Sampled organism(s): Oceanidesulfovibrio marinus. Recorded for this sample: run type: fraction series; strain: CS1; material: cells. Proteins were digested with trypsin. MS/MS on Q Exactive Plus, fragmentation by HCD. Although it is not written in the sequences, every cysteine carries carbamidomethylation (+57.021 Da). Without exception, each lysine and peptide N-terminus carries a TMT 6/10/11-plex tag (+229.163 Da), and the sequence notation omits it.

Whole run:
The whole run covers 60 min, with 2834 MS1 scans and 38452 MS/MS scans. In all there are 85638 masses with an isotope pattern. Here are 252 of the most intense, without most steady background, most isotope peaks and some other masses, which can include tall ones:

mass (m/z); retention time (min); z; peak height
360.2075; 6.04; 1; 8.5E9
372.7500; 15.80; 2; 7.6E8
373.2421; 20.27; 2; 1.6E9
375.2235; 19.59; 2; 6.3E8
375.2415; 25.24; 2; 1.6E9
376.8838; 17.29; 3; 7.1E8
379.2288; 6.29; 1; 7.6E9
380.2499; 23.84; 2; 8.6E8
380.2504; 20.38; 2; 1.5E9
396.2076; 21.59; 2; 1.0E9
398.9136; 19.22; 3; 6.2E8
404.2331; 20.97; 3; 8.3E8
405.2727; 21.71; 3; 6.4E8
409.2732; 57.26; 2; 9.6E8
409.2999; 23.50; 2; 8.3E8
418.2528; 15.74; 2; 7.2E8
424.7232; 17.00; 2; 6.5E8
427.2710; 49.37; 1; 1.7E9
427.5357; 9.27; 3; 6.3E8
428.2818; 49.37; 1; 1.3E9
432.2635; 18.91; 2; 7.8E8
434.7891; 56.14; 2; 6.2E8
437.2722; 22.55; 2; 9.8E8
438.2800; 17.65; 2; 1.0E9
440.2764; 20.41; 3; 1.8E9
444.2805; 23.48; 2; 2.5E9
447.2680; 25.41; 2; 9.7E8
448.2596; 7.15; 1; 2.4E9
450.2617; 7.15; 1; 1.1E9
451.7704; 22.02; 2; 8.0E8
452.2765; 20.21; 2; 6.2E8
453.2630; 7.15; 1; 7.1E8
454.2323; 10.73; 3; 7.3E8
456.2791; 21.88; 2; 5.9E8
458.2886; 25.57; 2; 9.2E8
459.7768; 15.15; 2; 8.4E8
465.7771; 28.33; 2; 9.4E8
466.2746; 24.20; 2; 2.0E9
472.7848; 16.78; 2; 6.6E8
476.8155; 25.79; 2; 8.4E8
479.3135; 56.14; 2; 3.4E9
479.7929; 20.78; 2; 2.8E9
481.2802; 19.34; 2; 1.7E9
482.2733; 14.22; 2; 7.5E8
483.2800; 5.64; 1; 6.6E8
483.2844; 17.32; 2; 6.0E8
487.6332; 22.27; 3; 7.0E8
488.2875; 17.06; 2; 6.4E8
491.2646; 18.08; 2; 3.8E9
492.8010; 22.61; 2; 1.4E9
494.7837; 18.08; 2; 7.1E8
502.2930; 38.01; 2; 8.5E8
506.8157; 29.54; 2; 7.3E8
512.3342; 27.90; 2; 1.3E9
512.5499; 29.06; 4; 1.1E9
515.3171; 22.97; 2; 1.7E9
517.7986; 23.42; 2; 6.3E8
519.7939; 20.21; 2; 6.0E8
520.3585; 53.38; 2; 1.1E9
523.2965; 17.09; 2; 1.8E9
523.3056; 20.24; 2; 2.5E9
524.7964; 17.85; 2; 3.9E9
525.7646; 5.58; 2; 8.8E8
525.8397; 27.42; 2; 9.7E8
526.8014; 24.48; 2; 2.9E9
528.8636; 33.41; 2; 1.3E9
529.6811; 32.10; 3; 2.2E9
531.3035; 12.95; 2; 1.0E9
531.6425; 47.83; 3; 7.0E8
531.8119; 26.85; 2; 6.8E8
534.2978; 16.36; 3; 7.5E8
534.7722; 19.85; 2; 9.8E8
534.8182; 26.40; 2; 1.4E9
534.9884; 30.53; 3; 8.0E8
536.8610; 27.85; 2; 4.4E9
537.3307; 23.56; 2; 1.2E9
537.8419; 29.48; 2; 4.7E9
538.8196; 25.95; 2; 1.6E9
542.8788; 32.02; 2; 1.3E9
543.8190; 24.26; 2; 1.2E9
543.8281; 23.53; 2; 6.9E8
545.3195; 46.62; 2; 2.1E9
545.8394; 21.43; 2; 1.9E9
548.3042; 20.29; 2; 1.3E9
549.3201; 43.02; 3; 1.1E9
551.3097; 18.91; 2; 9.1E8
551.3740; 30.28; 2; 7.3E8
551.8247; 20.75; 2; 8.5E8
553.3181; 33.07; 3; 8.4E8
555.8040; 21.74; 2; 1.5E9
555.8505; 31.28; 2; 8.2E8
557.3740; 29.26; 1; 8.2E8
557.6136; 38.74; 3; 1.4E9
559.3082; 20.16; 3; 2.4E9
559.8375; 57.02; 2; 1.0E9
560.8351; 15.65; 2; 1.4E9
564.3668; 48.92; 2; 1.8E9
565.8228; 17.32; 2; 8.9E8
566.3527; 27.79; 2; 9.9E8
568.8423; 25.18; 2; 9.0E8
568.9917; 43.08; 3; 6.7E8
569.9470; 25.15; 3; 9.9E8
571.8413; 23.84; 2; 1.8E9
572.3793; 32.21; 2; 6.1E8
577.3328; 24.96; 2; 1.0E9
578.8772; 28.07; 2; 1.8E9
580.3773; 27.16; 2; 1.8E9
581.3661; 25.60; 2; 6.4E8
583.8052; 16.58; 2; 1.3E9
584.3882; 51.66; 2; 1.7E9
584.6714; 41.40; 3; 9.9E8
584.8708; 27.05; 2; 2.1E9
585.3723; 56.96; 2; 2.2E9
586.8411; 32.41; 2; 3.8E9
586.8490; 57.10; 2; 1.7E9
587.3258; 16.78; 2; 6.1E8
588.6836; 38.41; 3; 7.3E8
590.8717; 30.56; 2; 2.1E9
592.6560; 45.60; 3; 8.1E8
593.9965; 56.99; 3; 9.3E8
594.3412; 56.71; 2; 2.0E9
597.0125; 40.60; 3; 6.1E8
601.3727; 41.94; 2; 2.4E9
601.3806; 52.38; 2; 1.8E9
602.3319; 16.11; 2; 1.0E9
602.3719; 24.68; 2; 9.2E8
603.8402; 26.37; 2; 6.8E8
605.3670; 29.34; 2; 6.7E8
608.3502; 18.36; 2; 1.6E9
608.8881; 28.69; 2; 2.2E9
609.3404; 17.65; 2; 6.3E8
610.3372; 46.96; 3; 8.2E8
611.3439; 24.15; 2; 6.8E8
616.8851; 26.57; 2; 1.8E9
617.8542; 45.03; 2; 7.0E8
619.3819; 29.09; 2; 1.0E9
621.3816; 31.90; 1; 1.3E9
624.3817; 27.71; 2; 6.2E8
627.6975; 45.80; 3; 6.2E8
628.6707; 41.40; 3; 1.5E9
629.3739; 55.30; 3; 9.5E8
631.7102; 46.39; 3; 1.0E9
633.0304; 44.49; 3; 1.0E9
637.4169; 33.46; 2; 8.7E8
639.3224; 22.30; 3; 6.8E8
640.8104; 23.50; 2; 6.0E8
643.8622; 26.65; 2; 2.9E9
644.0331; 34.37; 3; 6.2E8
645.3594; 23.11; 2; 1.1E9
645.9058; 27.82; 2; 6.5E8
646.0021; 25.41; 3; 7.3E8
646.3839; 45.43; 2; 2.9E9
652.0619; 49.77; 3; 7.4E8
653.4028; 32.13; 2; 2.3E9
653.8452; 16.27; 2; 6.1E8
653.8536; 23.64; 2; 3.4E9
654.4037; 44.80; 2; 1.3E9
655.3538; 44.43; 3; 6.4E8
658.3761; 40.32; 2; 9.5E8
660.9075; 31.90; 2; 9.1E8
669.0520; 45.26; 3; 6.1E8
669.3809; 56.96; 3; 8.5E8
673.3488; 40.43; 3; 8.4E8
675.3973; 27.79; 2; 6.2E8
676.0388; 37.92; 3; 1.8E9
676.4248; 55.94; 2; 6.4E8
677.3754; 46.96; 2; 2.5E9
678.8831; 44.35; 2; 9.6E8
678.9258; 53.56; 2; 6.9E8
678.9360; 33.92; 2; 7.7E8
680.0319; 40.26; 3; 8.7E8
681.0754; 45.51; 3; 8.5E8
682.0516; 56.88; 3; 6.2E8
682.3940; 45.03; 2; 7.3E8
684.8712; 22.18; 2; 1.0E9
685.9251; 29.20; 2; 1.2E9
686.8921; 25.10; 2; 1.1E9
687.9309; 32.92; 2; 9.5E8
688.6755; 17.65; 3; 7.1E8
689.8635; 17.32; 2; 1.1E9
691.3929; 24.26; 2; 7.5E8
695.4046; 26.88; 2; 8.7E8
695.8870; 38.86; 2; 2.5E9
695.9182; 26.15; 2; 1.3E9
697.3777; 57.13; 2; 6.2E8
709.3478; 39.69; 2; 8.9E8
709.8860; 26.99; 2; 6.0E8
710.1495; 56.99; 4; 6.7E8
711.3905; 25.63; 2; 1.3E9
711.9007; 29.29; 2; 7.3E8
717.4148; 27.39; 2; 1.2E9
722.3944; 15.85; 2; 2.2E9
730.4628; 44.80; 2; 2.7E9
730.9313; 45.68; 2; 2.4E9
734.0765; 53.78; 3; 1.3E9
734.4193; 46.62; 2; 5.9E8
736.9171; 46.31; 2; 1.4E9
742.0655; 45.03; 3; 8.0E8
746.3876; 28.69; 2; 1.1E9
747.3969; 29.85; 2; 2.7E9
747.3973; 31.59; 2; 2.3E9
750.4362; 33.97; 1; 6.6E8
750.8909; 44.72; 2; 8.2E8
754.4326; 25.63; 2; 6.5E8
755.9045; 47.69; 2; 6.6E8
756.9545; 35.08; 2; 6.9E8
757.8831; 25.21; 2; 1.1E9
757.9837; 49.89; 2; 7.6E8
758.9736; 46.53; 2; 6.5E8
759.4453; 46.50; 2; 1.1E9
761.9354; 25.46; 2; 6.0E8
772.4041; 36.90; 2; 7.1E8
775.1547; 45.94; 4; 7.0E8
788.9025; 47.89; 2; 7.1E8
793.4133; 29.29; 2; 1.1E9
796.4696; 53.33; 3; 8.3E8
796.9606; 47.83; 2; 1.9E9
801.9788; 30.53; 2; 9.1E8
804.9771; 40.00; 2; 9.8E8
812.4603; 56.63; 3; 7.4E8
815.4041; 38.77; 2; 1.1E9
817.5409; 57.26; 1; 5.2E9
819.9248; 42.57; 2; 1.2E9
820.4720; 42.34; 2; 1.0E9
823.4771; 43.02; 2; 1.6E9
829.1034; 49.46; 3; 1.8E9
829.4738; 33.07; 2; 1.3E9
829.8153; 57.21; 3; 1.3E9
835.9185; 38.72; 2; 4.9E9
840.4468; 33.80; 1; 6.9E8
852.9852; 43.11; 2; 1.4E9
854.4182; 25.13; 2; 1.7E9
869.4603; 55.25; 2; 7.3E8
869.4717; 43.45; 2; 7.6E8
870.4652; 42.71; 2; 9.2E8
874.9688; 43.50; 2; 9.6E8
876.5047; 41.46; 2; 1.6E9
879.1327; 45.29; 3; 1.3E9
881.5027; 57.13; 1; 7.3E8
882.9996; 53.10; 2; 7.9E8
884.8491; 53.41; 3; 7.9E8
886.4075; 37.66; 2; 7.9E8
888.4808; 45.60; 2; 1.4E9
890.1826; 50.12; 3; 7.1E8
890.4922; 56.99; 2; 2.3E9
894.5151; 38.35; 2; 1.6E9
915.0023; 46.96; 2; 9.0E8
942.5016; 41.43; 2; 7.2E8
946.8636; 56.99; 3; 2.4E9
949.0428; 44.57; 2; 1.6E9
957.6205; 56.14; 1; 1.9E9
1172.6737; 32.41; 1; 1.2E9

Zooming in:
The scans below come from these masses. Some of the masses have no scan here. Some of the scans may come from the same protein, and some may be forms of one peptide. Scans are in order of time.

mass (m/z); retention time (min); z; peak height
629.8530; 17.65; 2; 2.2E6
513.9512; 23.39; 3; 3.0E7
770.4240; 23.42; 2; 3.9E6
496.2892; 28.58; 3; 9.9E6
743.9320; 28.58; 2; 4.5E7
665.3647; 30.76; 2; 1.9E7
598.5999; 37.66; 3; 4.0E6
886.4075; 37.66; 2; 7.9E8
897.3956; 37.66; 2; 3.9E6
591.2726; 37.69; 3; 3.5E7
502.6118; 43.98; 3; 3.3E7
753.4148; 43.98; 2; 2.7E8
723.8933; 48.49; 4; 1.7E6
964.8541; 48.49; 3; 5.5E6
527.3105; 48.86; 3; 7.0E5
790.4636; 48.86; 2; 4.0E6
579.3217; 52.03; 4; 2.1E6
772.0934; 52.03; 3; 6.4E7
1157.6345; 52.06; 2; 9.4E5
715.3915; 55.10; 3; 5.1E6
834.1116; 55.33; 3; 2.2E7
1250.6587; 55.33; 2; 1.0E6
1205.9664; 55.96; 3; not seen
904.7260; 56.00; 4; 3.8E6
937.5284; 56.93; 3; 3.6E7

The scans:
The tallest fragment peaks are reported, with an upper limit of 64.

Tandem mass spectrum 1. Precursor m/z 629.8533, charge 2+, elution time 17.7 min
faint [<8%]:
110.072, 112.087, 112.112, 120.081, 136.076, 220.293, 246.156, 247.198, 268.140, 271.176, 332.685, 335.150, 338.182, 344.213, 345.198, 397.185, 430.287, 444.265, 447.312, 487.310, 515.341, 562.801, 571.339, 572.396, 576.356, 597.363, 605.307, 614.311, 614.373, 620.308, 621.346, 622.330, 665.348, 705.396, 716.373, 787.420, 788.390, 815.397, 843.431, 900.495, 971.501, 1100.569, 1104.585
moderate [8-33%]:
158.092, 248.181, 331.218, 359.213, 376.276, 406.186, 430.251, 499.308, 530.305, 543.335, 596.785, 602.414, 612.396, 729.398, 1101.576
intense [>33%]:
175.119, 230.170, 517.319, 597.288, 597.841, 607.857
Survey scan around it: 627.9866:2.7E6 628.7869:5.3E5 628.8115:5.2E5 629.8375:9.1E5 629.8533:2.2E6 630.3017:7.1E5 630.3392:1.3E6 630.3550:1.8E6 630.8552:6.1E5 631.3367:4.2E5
ID: EAIADNQIR
Chance of being right: 99%
From: Diguanylate cyclase (E8L03_03455, A0ABX6NE13)
Peaks accounted for:
y1 175.119
tag ion 230.170
y4 530.305
b3 543.335
b5 729.398
b1 359.213
b2 430.251
a1 331.218
y1-17 158.092
b7 971.501
b4 614.373
y8 900.495
imm R-17 112.087
y2-17 271.176
a3 515.341
y6 716.373

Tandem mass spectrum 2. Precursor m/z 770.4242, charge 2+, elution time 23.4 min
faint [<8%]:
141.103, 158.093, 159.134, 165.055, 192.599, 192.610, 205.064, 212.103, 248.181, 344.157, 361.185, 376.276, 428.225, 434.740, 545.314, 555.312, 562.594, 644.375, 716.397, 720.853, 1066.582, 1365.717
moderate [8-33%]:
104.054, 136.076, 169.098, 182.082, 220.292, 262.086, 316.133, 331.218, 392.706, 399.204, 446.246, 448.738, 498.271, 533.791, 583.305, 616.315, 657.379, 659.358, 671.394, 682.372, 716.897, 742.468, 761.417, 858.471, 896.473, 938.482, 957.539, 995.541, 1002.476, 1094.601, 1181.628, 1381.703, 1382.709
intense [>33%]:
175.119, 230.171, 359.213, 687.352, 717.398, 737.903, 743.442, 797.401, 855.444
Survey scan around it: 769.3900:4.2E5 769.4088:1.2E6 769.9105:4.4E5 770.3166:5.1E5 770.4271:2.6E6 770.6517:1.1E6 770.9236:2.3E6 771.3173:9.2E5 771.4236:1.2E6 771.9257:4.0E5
ID: ESHVDVVALGER
Chance of being right: 99%
From: Phosphate acetyltransferase (E8L03_10970, A0ABX6NIH9)
Peaks accounted for:
y7 743.442
b5 797.401
y1 175.119
tag ion 230.171
b1 359.213
p-18^2+ 761.417
y11 1181.628
b8^2+ 533.791
b3 583.305
b6^2+ 448.738
b2 446.246
y8 858.471
b7^2+ 498.271
y9 957.539
a1 331.218
y10 1094.601
b7 995.541
b4 682.372
b6 896.473
b8 1066.582
b11 1365.717
y3-17 344.157
a3 555.312
y6 644.375
y3 361.185
y1-17 158.093

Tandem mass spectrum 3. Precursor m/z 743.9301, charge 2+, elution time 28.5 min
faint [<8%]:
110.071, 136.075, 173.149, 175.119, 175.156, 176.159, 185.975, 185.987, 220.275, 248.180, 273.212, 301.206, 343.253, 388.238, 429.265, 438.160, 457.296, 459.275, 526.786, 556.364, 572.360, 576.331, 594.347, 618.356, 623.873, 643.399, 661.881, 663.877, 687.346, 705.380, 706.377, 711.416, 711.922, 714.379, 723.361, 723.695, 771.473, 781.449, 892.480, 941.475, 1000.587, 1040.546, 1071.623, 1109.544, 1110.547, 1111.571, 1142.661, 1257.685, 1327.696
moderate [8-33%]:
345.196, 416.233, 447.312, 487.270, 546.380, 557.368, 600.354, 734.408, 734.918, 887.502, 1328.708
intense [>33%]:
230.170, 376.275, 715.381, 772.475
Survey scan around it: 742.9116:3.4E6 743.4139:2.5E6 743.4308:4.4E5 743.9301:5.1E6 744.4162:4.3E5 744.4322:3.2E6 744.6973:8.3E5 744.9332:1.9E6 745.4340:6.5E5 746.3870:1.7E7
ID: DAAIDPEVAK
Chance of being right: 99%
From: Phosphate acetyltransferase (E8L03_10970, A0ABX6NIH9)
Peaks accounted for:
b5 715.381
y5 772.475
tag ion 230.170
y1 376.275
b3 487.270
b1 345.196
b4 600.354
y2 447.312
y6 887.502
b2 416.233
p-18^2+ 734.918
y3 546.380
y7 1000.587
b7 941.475
y9 1142.661
a2 388.238
b9 1111.571
y8 1071.623
b8 1040.546
a4 572.360
a3 459.275

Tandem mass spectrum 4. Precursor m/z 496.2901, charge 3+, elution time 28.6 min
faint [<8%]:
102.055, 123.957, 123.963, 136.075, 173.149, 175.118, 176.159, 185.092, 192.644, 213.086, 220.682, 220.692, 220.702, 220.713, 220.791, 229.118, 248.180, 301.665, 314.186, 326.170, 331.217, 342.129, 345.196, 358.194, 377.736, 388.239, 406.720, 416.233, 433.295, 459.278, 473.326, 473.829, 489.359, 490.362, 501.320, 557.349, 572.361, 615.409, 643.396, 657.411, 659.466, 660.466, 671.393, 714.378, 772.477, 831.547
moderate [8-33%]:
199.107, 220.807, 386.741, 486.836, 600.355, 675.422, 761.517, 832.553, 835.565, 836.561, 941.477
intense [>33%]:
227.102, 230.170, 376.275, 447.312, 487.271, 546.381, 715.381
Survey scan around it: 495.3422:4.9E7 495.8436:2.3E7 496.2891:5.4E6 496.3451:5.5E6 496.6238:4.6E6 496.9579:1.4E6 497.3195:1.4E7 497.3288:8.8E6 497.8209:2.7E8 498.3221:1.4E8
Same neutral mass as scan 3, in a different charge state and at about the same time. Shared peaks include scan 3's b3, b4, b5, b7, y1, y2, y3 and y5.
ID: DAAIDPEVAK
Chance of being right: 99%
From: Phosphate acetyltransferase (E8L03_10970, A0ABX6NIH9)
Peaks accounted for:
b5 715.381
y2 447.312
y3 546.381
y1 376.275
PE internal 227.102
b3 487.271
tag ion 230.170
PE-28 internal 199.107
b4 600.355
b7 941.477
y4 675.422
y5^2+ 386.741
y4-18 657.411
b2 416.233
b1 345.196
DPE internal 342.129
y5-18^2+ 377.736
y5 772.477
IDP internal 326.170
DP internal 213.086
DP-28 internal 185.092
a2 388.239
imm E 102.055
a3 459.278
ID internal 229.118
a4 572.361

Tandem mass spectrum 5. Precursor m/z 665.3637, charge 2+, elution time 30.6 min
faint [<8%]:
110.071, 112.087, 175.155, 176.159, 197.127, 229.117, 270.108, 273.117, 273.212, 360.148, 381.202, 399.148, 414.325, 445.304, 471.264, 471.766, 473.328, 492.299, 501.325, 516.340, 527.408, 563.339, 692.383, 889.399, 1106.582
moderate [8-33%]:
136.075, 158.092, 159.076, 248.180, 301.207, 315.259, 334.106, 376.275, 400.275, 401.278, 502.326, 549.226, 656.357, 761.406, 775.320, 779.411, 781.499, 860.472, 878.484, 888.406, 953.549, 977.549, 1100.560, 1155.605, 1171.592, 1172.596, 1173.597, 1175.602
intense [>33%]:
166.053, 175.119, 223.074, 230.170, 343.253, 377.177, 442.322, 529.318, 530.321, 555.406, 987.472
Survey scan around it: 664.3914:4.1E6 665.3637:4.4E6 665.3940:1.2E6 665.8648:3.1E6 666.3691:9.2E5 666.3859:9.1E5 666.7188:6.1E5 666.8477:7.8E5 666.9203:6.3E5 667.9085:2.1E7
ID: IVLPEGN[Deamidated]SDR
Chance of being right: 99%
From: Phosphate acetyltransferase (E8L03_10970, A0ABX6NIH9)
Peaks accounted for:
y1 175.119
tag ion 230.170
y3 377.177
b1 343.253
b3 555.406
b2 442.322
y9 987.472
a1 315.259
y7 775.320
b7 953.549
y5 549.226
y8 888.406
b9 1155.605
b5 781.499
p-18^2+ 656.357
y1-17 158.092
imm R-17 112.087
y2-17 273.117
a2 414.325
PEGN[Deamidated] internal 399.148
y3-17 360.148
a3 527.408

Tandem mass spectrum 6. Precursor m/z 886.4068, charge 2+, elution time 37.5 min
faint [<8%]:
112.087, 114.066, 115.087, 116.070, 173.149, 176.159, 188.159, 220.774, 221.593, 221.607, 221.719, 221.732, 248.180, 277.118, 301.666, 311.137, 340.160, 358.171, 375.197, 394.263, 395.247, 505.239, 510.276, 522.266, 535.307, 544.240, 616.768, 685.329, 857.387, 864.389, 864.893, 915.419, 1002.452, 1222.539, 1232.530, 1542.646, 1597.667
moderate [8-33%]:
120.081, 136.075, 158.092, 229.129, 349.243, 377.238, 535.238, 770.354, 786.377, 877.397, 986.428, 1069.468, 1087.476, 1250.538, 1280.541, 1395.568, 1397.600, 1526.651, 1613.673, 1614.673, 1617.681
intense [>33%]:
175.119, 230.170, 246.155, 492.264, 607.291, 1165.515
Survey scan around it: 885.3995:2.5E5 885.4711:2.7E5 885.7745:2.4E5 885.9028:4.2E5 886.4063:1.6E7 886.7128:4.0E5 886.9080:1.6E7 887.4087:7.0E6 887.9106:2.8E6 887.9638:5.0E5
ID: FDDYSETYFEAR
Chance of being right: 99%
From: Phosphate acetyltransferase (E8L03_10970, A0ABX6NIH9)
Peaks accounted for:
y2 246.155
b3 607.291
b2 492.264
tag ion 230.170
y1 175.119
y9 1165.515
imm Y 136.075
y10 1280.541
b1 377.238
y6 786.377
p-18^2+ 877.397
y2-17 229.129
b10 1526.651
imm F 120.081
b7 1087.476
b6 986.428
y1-17 158.092
a1 349.243
y11 1395.568
b4 770.354
b8 1250.538
b9 1397.600
b7-18 1069.468
y8 1002.452
FE internal 277.118
y5 685.329
imm R-17 112.087
b5 857.387
b8-18 1232.530
y3 375.197
y4 522.266
y4-17 505.239
y3-17 358.171
y7 915.419
a8 1222.539
YF internal 311.137

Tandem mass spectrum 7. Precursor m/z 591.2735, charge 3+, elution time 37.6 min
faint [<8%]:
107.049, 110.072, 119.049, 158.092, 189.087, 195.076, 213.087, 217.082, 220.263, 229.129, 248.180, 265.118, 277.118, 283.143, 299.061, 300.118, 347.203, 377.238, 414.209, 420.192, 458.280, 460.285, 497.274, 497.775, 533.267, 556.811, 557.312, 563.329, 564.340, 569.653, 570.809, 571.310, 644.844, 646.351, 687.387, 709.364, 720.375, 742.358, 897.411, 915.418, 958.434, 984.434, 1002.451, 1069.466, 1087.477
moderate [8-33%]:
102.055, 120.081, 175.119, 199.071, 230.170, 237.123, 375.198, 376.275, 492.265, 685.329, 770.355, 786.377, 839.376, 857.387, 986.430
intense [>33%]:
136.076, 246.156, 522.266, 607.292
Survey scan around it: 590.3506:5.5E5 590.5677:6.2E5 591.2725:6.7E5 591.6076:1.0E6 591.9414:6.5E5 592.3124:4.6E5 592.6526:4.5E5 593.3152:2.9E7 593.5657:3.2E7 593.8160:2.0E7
The same neutral mass as scan 6, at another charge and at about the same time. Shared peaks include that scan's y1, y2, y3, y4, y5, y6, y7 and y8.
ID: FDDYSETYFEAR
Chance of being right: 99%
From: Phosphate acetyltransferase (E8L03_10970, A0ABX6NIH9)
Peaks accounted for:
imm Y 136.076
b3 607.292
y4 522.266
y2 246.156
imm F 120.081
y5 685.329
b4 770.355
y6 786.377
imm E 102.055
y1 175.119
y3 375.198
TY-28 internal 237.123
b5-18 839.376
b5 857.387
tag ion 230.170
b6 986.430
b2 492.265
SE-18 internal 199.071
y7 915.418
SE internal 217.082
b7-18 1069.466
y2-17 229.129
y7-18 897.411
y1-17 158.092
FE internal 277.118
a4 742.358
TY internal 265.118
SE-28 internal 189.087
b1 377.238
y8 1002.451
b7 1087.477
a6 958.434
y8-18 984.434

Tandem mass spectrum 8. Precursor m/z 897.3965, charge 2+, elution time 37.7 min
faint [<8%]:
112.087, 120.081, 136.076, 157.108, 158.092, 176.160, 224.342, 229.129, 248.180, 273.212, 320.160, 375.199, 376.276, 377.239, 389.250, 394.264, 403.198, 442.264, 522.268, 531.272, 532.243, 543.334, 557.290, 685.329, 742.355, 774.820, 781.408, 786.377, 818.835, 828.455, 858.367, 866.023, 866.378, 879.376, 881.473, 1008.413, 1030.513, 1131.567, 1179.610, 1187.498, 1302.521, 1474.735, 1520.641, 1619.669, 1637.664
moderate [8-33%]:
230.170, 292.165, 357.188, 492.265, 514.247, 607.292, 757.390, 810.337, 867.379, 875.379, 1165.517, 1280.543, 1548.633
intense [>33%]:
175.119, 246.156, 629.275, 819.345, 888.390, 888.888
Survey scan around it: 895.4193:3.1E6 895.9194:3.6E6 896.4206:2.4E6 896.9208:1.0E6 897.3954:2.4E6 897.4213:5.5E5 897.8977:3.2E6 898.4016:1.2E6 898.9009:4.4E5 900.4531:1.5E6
Relative to scan 6, this peptide measures about 21.98 Da heavier. Shared peaks include that scan's b2, y1, y2, y3, y4, y5, y6 and y9. Moved by the same mass: scan 6's b3 to 629.275, b5 to 879.376, b6 to 1008.413, b10 to 1548.633, y10 to 1302.521.
ID: FDDYSETYFEAR and a sodium ion in place of a proton (+21.982 Da), position not fixed by the fragments
Chance of being right: 90%
From: Phosphate acetyltransferase (E8L03_10970, A0ABX6NIH9)
Peaks accounted for:
y2 246.156
p-17^2+ 888.888
p-18^2+ 888.390
y1 175.119
b3 629.275
b2 492.265
tag ion 230.170
y9 1165.517
b10 1548.633
y3-18 357.188
y6 786.377
imm Y 136.076
b5 879.376
y1-18 157.108
a10 1520.641
y3 375.199
b1 377.239
y1-17 158.092
y4 522.268
b6 1008.413
b11 1619.669
imm R-17 112.087
y10 1302.521
y2-17 229.129
y5 685.329
imm F 120.081

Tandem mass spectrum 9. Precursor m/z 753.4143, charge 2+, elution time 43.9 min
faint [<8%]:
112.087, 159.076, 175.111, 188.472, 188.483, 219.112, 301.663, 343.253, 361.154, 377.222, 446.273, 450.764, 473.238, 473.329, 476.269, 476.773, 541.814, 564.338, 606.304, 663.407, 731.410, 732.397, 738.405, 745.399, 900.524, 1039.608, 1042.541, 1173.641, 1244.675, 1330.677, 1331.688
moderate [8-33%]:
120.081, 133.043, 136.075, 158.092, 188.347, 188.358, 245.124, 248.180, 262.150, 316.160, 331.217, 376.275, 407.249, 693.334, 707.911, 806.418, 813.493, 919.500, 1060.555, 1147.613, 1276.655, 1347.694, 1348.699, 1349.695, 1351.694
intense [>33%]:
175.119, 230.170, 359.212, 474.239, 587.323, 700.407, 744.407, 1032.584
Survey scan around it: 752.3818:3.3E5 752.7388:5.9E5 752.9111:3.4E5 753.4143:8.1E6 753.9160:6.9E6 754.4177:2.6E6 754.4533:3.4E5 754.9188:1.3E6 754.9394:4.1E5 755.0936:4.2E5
ID: EDIILSCLASR
Chance of being right: 99%
From: Phosphate acetyltransferase (E8L03_10970, A0ABX6NIH9)
Peaks accounted for:
b2 474.239
y9 1032.584
tag ion 230.170
y1 175.119
b4 700.407
b1 359.212
p-18^2+ 744.407
b3 587.323
y7 806.418
b5 813.493
y10 1147.613
y8 919.500
y6 693.334
y2-17 245.124
y3-17 316.160
a1 331.217
y1-17 158.092
b7 1060.555
y2 262.150
imm C(cam) 133.043
b6 900.524
b9 1244.675
b8 1173.641
imm R-17 112.087
y4 446.273
AS internal 159.076
LSC internal 361.154
y5 606.304
b7-18 1042.541

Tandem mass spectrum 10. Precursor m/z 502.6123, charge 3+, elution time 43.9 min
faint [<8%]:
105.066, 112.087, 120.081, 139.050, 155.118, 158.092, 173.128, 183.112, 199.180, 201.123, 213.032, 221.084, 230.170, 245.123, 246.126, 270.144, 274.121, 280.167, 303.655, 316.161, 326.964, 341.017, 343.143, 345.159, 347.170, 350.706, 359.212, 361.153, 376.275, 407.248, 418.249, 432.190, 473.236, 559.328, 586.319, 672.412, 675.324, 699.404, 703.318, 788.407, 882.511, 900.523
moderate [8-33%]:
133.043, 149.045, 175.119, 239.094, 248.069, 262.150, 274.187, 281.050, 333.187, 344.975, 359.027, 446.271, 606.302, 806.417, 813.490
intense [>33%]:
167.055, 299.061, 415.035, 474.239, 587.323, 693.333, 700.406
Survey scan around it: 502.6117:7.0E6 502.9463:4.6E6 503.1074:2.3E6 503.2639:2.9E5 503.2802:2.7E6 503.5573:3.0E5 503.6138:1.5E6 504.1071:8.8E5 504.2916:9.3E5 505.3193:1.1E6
Same neutral mass as scan 9, in a different charge state and at about the same time. Shared peaks include scan 9's b5, b6, y1, y2, y4, y5, y6 and y7.
ID: EDIILSCLASR
Chance of being right: 99%
From: Phosphate acetyltransferase (E8L03_10970, A0ABX6NIH9)
Peaks accounted for:
b3 587.323
b4 700.406
b2 474.239
y6 693.333
y4 446.271
y7 806.417
y3 333.187
y5 606.302
y1 175.119
SC internal 248.069
y2 262.150
b5 813.490
imm C(cam) 133.043
a3 559.328
LSC internal 361.153
a4 672.412
y7-18 788.407
y5^2+ 303.655
CL-28 internal 246.126
LS-28 internal 173.128
LS internal 201.123
y6-18 675.324
tag ion 230.170
y3-17 316.161
y2-17 245.123
b1 359.212
y1-17 158.092
LSC-18 internal 343.143
b6 900.523
b6-18 882.511
CLA internal 345.159
CL internal 274.121
imm R-17 112.087
y6^2+ 347.170
SCLA internal 432.190
LS-18 internal 183.112

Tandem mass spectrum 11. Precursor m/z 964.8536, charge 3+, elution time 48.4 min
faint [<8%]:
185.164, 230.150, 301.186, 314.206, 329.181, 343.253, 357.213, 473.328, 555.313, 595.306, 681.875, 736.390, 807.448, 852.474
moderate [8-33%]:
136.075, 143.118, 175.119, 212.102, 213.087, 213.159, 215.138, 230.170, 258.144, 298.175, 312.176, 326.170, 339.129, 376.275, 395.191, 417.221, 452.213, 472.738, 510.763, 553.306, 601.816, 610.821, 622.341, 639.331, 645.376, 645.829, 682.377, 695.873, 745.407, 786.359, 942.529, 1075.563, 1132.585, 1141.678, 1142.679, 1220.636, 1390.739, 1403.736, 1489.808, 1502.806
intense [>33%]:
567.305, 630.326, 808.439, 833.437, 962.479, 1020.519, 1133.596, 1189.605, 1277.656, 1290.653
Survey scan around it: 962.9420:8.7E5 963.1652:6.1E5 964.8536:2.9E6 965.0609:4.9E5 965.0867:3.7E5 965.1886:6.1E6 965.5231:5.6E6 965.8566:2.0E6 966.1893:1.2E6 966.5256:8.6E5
ID: LSSQYPDISGIVLTGGIEPNPNVHR
Chance of being right: 99%
From: Phosphate acetyltransferase (E8L03_10970, A0ABX6NIH9)
Peaks accounted for:
b5 808.439
y7 833.437
y11 1189.605
b10 1277.656
y12 1290.653
b7 1020.519
b8 1133.596
y8 962.479
y13 1403.736
b4 645.376
y5 622.341
PD internal 213.087
y10 1132.585
y2 312.176
y1 175.119
b11 1390.739
y7^2+ 417.221
y14 1502.806
b12 1489.808
PDI internal 326.170
imm Y 136.075
tag ion 230.170
b9 1220.636
y9 1075.563
PN internal 212.102
ISG internal 258.144
y8-18^2+ 472.738
IV internal 213.159
LT internal 215.138
y12^2+ 645.829
LTGG internal 329.181
VLT internal 314.206
SGIV internal 357.213
y11^2+ 595.306
IV-28 internal 185.164
b1 343.253
y6 736.390

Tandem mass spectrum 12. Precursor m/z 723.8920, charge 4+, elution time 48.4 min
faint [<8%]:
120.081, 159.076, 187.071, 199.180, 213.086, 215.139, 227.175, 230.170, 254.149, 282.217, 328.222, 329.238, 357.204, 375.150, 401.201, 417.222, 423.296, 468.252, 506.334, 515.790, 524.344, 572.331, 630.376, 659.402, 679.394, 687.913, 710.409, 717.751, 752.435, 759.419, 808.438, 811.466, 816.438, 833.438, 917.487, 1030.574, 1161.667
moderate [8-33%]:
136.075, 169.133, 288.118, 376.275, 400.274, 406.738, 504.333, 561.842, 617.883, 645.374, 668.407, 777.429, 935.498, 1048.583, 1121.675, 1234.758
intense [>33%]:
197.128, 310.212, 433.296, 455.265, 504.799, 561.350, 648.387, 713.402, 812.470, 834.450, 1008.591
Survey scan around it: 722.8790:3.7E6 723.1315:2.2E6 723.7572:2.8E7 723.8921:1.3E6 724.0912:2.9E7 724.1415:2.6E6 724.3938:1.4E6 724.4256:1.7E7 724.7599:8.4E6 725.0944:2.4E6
Same neutral mass as scan 11, in a different charge state and at about the same time. Shared peaks include scan 11's b4, b5, y7 and y7^2+.
ID: LSSQYPDISGIVLTGGIEPNPNVHR
Chance of being right: 60%
Also possible: something else (prob. 40%)
From: Phosphate acetyltransferase (E8L03_10970, A0ABX6NIH9), if the peptide is right
Peaks accounted for:
imm Y 136.075
b4 645.374
y7 833.438
b5 808.438
tag ion 230.170
y7^2+ 417.222

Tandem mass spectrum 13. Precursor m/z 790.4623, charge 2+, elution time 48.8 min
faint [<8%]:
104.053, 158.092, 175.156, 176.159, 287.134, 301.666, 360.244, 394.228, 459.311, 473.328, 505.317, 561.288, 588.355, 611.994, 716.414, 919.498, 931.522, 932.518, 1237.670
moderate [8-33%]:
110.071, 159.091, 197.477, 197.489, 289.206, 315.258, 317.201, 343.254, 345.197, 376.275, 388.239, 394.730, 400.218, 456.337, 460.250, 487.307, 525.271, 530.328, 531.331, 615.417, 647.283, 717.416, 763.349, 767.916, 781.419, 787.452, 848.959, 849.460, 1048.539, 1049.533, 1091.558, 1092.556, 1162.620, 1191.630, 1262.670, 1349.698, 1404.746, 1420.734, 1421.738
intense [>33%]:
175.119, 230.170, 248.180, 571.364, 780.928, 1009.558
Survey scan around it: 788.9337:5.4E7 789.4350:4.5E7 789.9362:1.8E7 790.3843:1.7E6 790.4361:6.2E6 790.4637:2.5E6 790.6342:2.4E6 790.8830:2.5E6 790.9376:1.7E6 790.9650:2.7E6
ID: IIDPMLYEK
Chance of being right: 98%
From: Phosphate acetyltransferase (E8L03_10970, A0ABX6NIH9)
Peaks accounted for:
tag ion 230.170
b3 571.364
y6 1009.558
b1 343.254
y2-18 487.307
y1 376.275
a1 315.258
b2 456.337
y8 1237.670
y2 505.317
imm M 104.053

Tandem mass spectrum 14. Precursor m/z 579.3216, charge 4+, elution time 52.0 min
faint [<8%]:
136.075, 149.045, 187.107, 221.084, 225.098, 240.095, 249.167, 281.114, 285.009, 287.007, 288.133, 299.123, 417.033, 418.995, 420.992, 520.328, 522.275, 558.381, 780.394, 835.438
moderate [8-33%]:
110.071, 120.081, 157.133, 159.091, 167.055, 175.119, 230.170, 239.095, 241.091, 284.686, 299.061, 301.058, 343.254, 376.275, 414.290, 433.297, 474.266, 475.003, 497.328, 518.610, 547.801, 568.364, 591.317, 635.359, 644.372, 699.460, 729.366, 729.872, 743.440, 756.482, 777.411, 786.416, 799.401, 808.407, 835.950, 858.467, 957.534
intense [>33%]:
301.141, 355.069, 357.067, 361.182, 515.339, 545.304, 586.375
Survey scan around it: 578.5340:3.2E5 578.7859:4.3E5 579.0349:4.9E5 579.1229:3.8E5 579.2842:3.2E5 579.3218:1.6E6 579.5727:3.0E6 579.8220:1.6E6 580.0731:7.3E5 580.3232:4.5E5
Relative to scan 2, the neutral mass is about 774.42 Da heavier. Recurring here: that scan's y1, y3, y6, y7, y8 and y9. Shifted by that mass, divided by the ion's charge: scan 2's b6^2+ to 835.950 (b14^2+ here).
ID: IATALGTFESHVDVVALGER
Chance of being right: 99%
From: Phosphate acetyltransferase (E8L03_10970, A0ABX6NIH9)
Peaks accounted for:
b4 586.375
y5 545.304
y3 361.182
b3 515.339
y8 858.467
imm F 120.081
y4 474.266
y15^2+ 808.407
b13^2+ 786.416
y1 175.119
b3-18 497.328
imm H 110.071
y6 644.372
y9 957.534
y15-18^2+ 799.401
b2 414.290
b4-18 568.364
tag ion 230.170
b5 699.460
b14^2+ 835.950
y7 743.440
y10^2+ 547.801
y13^2+ isotope 729.872
b6 756.482
y13^2+ 729.366
b13-18^2+ 777.411
b1 343.254
y11^2+ 591.317
a4 558.381
SH internal 225.098

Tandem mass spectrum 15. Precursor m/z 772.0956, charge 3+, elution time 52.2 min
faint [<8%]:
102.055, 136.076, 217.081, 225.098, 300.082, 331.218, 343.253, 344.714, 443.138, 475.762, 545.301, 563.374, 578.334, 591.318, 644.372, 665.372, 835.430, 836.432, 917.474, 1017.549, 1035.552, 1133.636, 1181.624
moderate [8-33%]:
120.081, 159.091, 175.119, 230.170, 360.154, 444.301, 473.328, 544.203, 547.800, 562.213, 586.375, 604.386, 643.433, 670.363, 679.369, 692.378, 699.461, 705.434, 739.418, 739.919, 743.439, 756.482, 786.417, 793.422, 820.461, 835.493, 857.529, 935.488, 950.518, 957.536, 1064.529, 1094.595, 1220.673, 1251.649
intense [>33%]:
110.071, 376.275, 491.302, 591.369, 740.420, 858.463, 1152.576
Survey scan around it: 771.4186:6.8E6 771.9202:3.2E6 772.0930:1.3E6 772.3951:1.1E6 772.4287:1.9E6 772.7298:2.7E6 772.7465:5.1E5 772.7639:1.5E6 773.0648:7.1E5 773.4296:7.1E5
The same neutral mass as scan 14, in a different charge state and at about the same time. Shared peaks include scan 14's y1, y5, y6, y7, y8, y9, y10^2+ and y11^2+.
ID: IATALGTFESHVDVVALGER
Chance of being right: 98%
From: Phosphate acetyltransferase (E8L03_10970, A0ABX6NIH9)
Peaks accounted for:
imm H 110.071
y8 858.463
tag ion 230.170
imm F 120.081
y9 957.536
y1 175.119
b13^2+ 786.417
y7 743.439
b4 586.375
b5 699.461
b10 1220.673
b11-18^2+ 670.363
b6 756.482
b7 857.529
y10 1094.595
y10^2+ 547.800
b11^2+ 679.369
b9 1133.636
y5 545.301
y6 644.372
y11^2+ 591.318
y11 1181.624
imm E 102.055
b1 343.253
Another precursor seems to contribute: TIFPFDSDVEDDTIDK (3+, m/z 772.40): y1 376.275, b2 444.301, y2 491.302, b3 591.369, y3 604.386, y4 705.434, y5 820.461, b5 835.493, y6 935.488, b6 950.518, y7 1064.529, b8 1152.576, b9 1251.649

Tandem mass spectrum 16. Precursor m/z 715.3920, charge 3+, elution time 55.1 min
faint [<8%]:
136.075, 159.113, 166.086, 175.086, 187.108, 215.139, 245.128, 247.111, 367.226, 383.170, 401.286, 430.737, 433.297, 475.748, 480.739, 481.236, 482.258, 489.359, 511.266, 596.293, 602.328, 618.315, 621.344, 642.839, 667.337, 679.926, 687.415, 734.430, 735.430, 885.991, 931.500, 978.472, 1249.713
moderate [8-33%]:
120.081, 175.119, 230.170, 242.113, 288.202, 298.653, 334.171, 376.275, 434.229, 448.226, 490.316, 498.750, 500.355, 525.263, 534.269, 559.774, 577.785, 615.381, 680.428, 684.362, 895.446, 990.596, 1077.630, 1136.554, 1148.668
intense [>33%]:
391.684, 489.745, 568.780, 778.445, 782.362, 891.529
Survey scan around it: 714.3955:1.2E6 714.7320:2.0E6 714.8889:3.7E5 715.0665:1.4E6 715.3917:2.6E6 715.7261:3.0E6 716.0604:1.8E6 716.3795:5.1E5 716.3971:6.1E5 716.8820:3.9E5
ID: HDNADLTASVLYDVLLR
Chance of being right: 99%
From: Tim44-like domain-containing protein (DQK91_01110, A0A6P1ZL80)
Peaks accounted for:
b5^2+ 391.684
b7-18^2+ 489.745
b9-18^2+ 568.780
y7 891.529
y6 778.445
b5 782.362
b6^2+ 448.226
y4 500.355
b7^2+ 498.750
y9 1077.630
y1 175.119
y5 615.381
b8-18^2+ 525.263
b6 895.446
b3^2+ 298.653
y8 990.596
tag ion 230.170
y10 1148.668
y2 288.202
b4^2+ 334.171
b8^2+ 534.269
b9-18 1136.554
b9^2+ 577.785
imm Y 136.075
b4 667.337
b2 482.258
y11 1249.713
b10-18^2+ 618.315
SV-28 internal 159.113
b5-17^2+ 383.170
y3 401.286
LT internal 215.139
SV internal 187.108
b3 596.293
b1 367.226

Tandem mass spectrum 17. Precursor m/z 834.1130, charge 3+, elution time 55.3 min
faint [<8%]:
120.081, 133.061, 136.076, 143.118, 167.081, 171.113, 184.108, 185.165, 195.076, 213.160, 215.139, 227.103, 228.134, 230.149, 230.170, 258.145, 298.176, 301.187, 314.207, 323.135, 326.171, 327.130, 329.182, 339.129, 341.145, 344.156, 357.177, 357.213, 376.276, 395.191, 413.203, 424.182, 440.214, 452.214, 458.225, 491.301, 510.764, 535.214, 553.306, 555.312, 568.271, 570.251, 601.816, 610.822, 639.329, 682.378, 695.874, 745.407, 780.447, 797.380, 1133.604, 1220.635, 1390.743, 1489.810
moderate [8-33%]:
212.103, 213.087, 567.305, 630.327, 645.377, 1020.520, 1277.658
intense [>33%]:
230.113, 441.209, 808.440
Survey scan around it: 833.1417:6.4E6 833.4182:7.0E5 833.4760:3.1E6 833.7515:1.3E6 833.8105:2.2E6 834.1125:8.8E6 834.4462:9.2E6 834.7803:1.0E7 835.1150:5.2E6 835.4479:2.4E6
Against scan 11, this peptide measures about 392.22 Da lighter. Shared peaks include that scan's b4, b5, b7, b8, b9, b10, b11 and b12. Moved by the same mass: scan 11's y5 to 230.113 (y2 here), y7 to 441.209 (y4 here), y8 to 570.251 (y5 here), y11 to 797.380 (y8 here).
ID: LSSQYPDISGIVLTGGIEPNPN
Chance of being right: 99%
From: Phosphate acetyltransferase (E8L03_10970, A0ABX6NIH9)
Peaks accounted for:
y2 230.113
b5 808.440
y4 441.209
y2-18 212.103
b10 1277.658
y2-17 213.087
b7 1020.520
b4 645.377
b8 1133.604
b11 1390.743
y4-17 424.182
imm Y 136.076
y3 344.156
PDI internal 326.171
EPN-18 internal 323.135
ISG internal 258.145
LT internal 215.139
LTGG internal 329.182
GI-28 internal 143.118
b12 1489.810
y1 133.061
y5 570.251
b9 1220.635
PDIS internal 413.203
IV internal 213.160
y3-17 327.130
y8 797.380
a5 780.447
tag ion 230.170
GGIE internal 357.177
EPN internal 341.145
VLT internal 314.207
IV-28 internal 185.165
GI internal 171.113
EP internal 227.103
SGIV internal 357.213
GGI internal 228.134

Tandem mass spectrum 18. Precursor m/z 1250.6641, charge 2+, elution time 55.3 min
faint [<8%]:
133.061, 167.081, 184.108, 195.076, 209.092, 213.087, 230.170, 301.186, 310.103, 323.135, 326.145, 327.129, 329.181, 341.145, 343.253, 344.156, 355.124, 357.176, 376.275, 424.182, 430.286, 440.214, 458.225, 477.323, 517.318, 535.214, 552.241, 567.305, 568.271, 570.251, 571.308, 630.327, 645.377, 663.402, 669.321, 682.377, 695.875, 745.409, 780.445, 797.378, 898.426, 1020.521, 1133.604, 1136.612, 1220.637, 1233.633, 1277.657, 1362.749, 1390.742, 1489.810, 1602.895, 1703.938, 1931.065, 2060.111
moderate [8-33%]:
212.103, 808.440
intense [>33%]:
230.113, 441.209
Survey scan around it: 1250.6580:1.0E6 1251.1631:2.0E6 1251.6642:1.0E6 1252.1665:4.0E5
Same neutral mass as scan 17, at another charge and at about the same time. Shared peaks include scan 17's b11, b12, y1, y2, y3, y4, y5 and y8.
ID: LSSQYPDISGIVLTGGIEPNPN
Chance of being right: 99%
From: Phosphate acetyltransferase (E8L03_10970, A0ABX6NIH9)
Peaks accounted for:
y2 230.113
y4 441.209
y2-18 212.103
b5 808.440
b7 1020.521
y3 344.156
b4 645.377
b11 1390.742
b12 1489.810
b8 1133.604
y4-17 424.182
y5 570.251
y2-17 213.087
EPN-18 internal 323.135
b13 1602.895
b10 1277.657
b9 1220.637
y3-17 327.129
y5-18 552.241
a5 780.445
y1 133.061
b18 2060.111
y8 797.378
b1 343.253
tag ion 230.170
LTGG internal 329.181
b14 1703.938
b2 430.286
b17 1931.065
EPN internal 341.145
y9 898.426
y3-18 326.145
GGIE internal 357.176
a11 1362.749
b3 517.318

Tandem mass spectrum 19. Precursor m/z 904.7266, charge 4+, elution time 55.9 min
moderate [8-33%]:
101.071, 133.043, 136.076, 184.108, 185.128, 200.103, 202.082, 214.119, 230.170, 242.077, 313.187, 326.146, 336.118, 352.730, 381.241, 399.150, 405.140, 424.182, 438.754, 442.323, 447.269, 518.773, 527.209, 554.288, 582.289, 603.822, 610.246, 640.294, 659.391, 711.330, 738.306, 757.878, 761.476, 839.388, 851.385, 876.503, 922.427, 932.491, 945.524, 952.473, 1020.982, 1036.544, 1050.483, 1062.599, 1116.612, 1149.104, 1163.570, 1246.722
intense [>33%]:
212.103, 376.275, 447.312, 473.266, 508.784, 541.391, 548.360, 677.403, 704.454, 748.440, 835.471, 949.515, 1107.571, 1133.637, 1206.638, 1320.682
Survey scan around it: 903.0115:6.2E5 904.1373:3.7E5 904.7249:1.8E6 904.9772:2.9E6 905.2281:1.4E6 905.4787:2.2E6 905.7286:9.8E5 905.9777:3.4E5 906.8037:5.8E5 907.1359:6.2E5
ID: VLVYGDCAVNPNPDADQLAQIALNSAETAK
Chance of being right: 99%
From: Phosphate acetyltransferase (E8L03_10970, A0ABX6NIH9)
Peaks accounted for:
y1 376.275
y3 548.360
y2 447.312
b3 541.391
y4 677.403
b8 1107.571
b10 1320.682
y7 949.515
NP internal 212.103
b9 1206.638
y5 748.440
y6 835.471
b4 704.454
y9 1133.637
b6 876.503
y8 1062.599
QLA internal 313.187
PDAD internal 399.150
tag ion 230.170
imm Y 136.076
AQ internal 200.103
y7-17 932.491
y10 1246.722
YGD internal 336.118
b5 761.476
b2 442.323
NP-28 internal 184.108
imm C(cam) 133.043
PDADQ internal 527.209
y9-17 1116.612
y4-18 659.391
PDADQL internal 640.294
NPN internal 326.146
LA internal 185.128
PNPDAD internal 610.246
imm Q 101.071
NS internal 202.082
PNPD internal 424.182
VN internal 214.119

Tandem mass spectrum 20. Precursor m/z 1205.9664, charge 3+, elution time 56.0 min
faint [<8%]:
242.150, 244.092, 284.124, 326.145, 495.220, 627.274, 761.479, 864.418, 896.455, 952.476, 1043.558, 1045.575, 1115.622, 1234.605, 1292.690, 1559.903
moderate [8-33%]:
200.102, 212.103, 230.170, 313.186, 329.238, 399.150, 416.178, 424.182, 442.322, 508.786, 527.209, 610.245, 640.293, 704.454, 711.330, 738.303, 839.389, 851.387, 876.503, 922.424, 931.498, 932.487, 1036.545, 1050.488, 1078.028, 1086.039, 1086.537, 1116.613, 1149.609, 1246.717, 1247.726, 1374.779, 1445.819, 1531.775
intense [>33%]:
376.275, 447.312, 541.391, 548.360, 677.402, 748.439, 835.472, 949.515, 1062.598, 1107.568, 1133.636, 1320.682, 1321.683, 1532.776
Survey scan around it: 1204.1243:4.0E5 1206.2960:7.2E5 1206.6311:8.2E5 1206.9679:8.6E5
Same neutral mass as scan 19, at another charge and at about the same time. Recurring here: that scan's y3, y4, y5, y6, y7, y8, y9 and y10.
ID: VLVYGDCAVNPNPDADQLAQIALNSAETAK
Chance of being right: 99%
From: Phosphate acetyltransferase (E8L03_10970, A0ABX6NIH9)
Peaks accounted for:
y9 1133.636
b10 isotope 1321.683
y1 376.275
b10 1320.682
y7 949.515
y3 548.360
y8 1062.598
y6 835.472
y2 447.312
b12 isotope 1532.776
b3 541.391
y4 677.402
y5 748.439
b8 1107.568
NP internal 212.103
b12 1531.775
y10 isotope 1247.726
PDADQ internal 527.209
b6 876.503
PDAD internal 399.150
y10 1246.717
b4 704.454
y12 1445.819
QLA internal 313.186
y11 1374.779
tag ion 230.170
b2 442.322
PDADQL internal 640.293
y9-17 1116.613
b1 329.238
PNPDAD internal 610.245
y7-17 932.487
y7-18 931.498
PNPD internal 424.182
AQ internal 200.102
PDA internal 284.124
NPN internal 326.145
QL internal 242.150
y8-17 1045.575
a10 1292.690
b5 761.479
DQ internal 244.092
y9-18 1115.622
PNPDA internal 495.220

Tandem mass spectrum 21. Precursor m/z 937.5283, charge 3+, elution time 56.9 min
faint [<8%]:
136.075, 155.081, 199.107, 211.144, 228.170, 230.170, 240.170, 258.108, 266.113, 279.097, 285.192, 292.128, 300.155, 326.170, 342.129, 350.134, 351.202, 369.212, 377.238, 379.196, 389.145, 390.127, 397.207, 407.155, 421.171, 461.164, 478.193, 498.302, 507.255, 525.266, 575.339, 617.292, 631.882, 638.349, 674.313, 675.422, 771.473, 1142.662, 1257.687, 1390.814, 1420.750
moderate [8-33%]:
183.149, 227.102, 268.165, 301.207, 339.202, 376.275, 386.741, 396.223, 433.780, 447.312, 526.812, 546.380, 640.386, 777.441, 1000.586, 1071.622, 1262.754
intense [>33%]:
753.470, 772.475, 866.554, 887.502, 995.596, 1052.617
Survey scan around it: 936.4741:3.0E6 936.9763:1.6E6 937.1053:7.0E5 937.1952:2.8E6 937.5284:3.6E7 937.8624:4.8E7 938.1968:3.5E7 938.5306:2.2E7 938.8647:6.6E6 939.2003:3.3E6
Against scan 4, the neutral mass is about 1323.71 Da heavier. The peaks in common include scan 4's y1, y2, y3, y4, y5 and y5^2+.
ID: APELLLEGPLQYDAAIDPEVAK
Chance of being right: 99%
From: Phosphate acetyltransferase (E8L03_10970, A0ABX6NIH9)
Peaks accounted for:
y5 772.475
y6 887.502
b7 995.596
b5 753.470
b8 1052.617
b6 866.554
y2 447.312
PLQ internal 339.202
y1 376.275
y7 1000.586
GPLQ internal 396.223
y5^2+ 386.741
y3 546.380
b4 640.386
b1 301.207
PL-28 internal 183.149
PE internal 227.102
b10 1262.754
GPL internal 268.165
y8 1071.622
tag ion 230.170
QYD internal 407.155
YDA internal 350.134
y10 1257.687
PL internal 211.144
GP internal 155.081
PLQYD internal 617.292
imm Y 136.075
y4 675.422
y9 1142.662
b11 1390.814
LEG internal 300.155
y11 1420.750
YD internal 279.097
DPE internal 342.129
IDP internal 326.170
PE-28 internal 199.107
DAA internal 258.108
YDAA internal 421.171
LEGP internal 397.207
QYDA internal 478.193
QY internal 292.128

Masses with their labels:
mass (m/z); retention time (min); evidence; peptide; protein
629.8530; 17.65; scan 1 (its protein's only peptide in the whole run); EAIADNQIR; Diguanylate cyclase (A0ABX6NE13) (rests on one peptide)
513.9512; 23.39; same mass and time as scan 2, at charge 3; ESHVDVVALGER; Phosphate acetyltransferase (A0ABX6NIH9)
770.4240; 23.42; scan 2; ESHVDVVALGER; Phosphate acetyltransferase (A0ABX6NIH9)
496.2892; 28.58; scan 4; DAAIDPEVAK; Phosphate acetyltransferase (A0ABX6NIH9)
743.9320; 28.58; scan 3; DAAIDPEVAK; Phosphate acetyltransferase (A0ABX6NIH9)
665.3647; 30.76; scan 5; IVLPEGN[Deamidated]SDR; Phosphate acetyltransferase (A0ABX6NIH9)
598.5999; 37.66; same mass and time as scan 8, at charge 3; FDDYSETYFEAR plus a sodium ion in place of a proton (+21.982 Da), site not determined; Phosphate acetyltransferase (A0ABX6NIH9)
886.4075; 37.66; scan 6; FDDYSETYFEAR; Phosphate acetyltransferase (A0ABX6NIH9)
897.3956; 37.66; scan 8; FDDYSETYFEAR, carrying a sodium ion in place of a proton (+21.982 Da) at an undetermined site; Phosphate acetyltransferase (A0ABX6NIH9)
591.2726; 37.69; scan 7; FDDYSETYFEAR; Phosphate acetyltransferase (A0ABX6NIH9)
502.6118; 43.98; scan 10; EDIILSCLASR; Phosphate acetyltransferase (A0ABX6NIH9)
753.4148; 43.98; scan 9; EDIILSCLASR; Phosphate acetyltransferase (A0ABX6NIH9)
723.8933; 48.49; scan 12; LSSQYPDISGIVLTGGIEPNPNVHR (uncertain); Phosphate acetyltransferase (A0ABX6NIH9), if the peptide is right
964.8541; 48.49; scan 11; LSSQYPDISGIVLTGGIEPNPNVHR; Phosphate acetyltransferase (A0ABX6NIH9)
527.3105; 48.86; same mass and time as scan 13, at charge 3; IIDPMLYEK; Phosphate acetyltransferase (A0ABX6NIH9)
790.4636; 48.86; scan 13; IIDPMLYEK; Phosphate acetyltransferase (A0ABX6NIH9)
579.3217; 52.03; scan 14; IATALGTFESHVDVVALGER; Phosphate acetyltransferase (A0ABX6NIH9)
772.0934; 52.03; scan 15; IATALGTFESHVDVVALGER; Phosphate acetyltransferase (A0ABX6NIH9)
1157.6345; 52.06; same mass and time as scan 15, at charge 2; IATALGTFESHVDVVALGER; Phosphate acetyltransferase (A0ABX6NIH9)
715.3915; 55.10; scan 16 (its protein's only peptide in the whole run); HDNADLTASVLYDVLLR; Tim44-like domain-containing protein (A0A6P1ZL80) (rests on one peptide)
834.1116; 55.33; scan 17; LSSQYPDISGIVLTGGIEPNPN; Phosphate acetyltransferase (A0ABX6NIH9)
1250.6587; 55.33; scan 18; LSSQYPDISGIVLTGGIEPNPN; Phosphate acetyltransferase (A0ABX6NIH9)
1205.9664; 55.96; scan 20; VLVYGDCAVNPNPDADQLAQIALNSAETAK; Phosphate acetyltransferase (A0ABX6NIH9)
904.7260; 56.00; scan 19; VLVYGDCAVNPNPDADQLAQIALNSAETAK; Phosphate acetyltransferase (A0ABX6NIH9)
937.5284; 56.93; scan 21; APELLLEGPLQYDAAIDPEVAK; Phosphate acetyltransferase (A0ABX6NIH9)

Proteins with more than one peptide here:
- Scans 2, 3, 4, 5, 6, 7, 8, 9, 10, 11, 13, 14, 15, 17, 18, 19, 20 and 21: 11 peptides of Phosphate acetyltransferase (E8L03_10970, A0ABX6NIH9). These scans cover residues 269-304, 345-364, 393-402, 443-463, 536-565 and 603-624 of its 704 residues. Scan 12 may belong here too.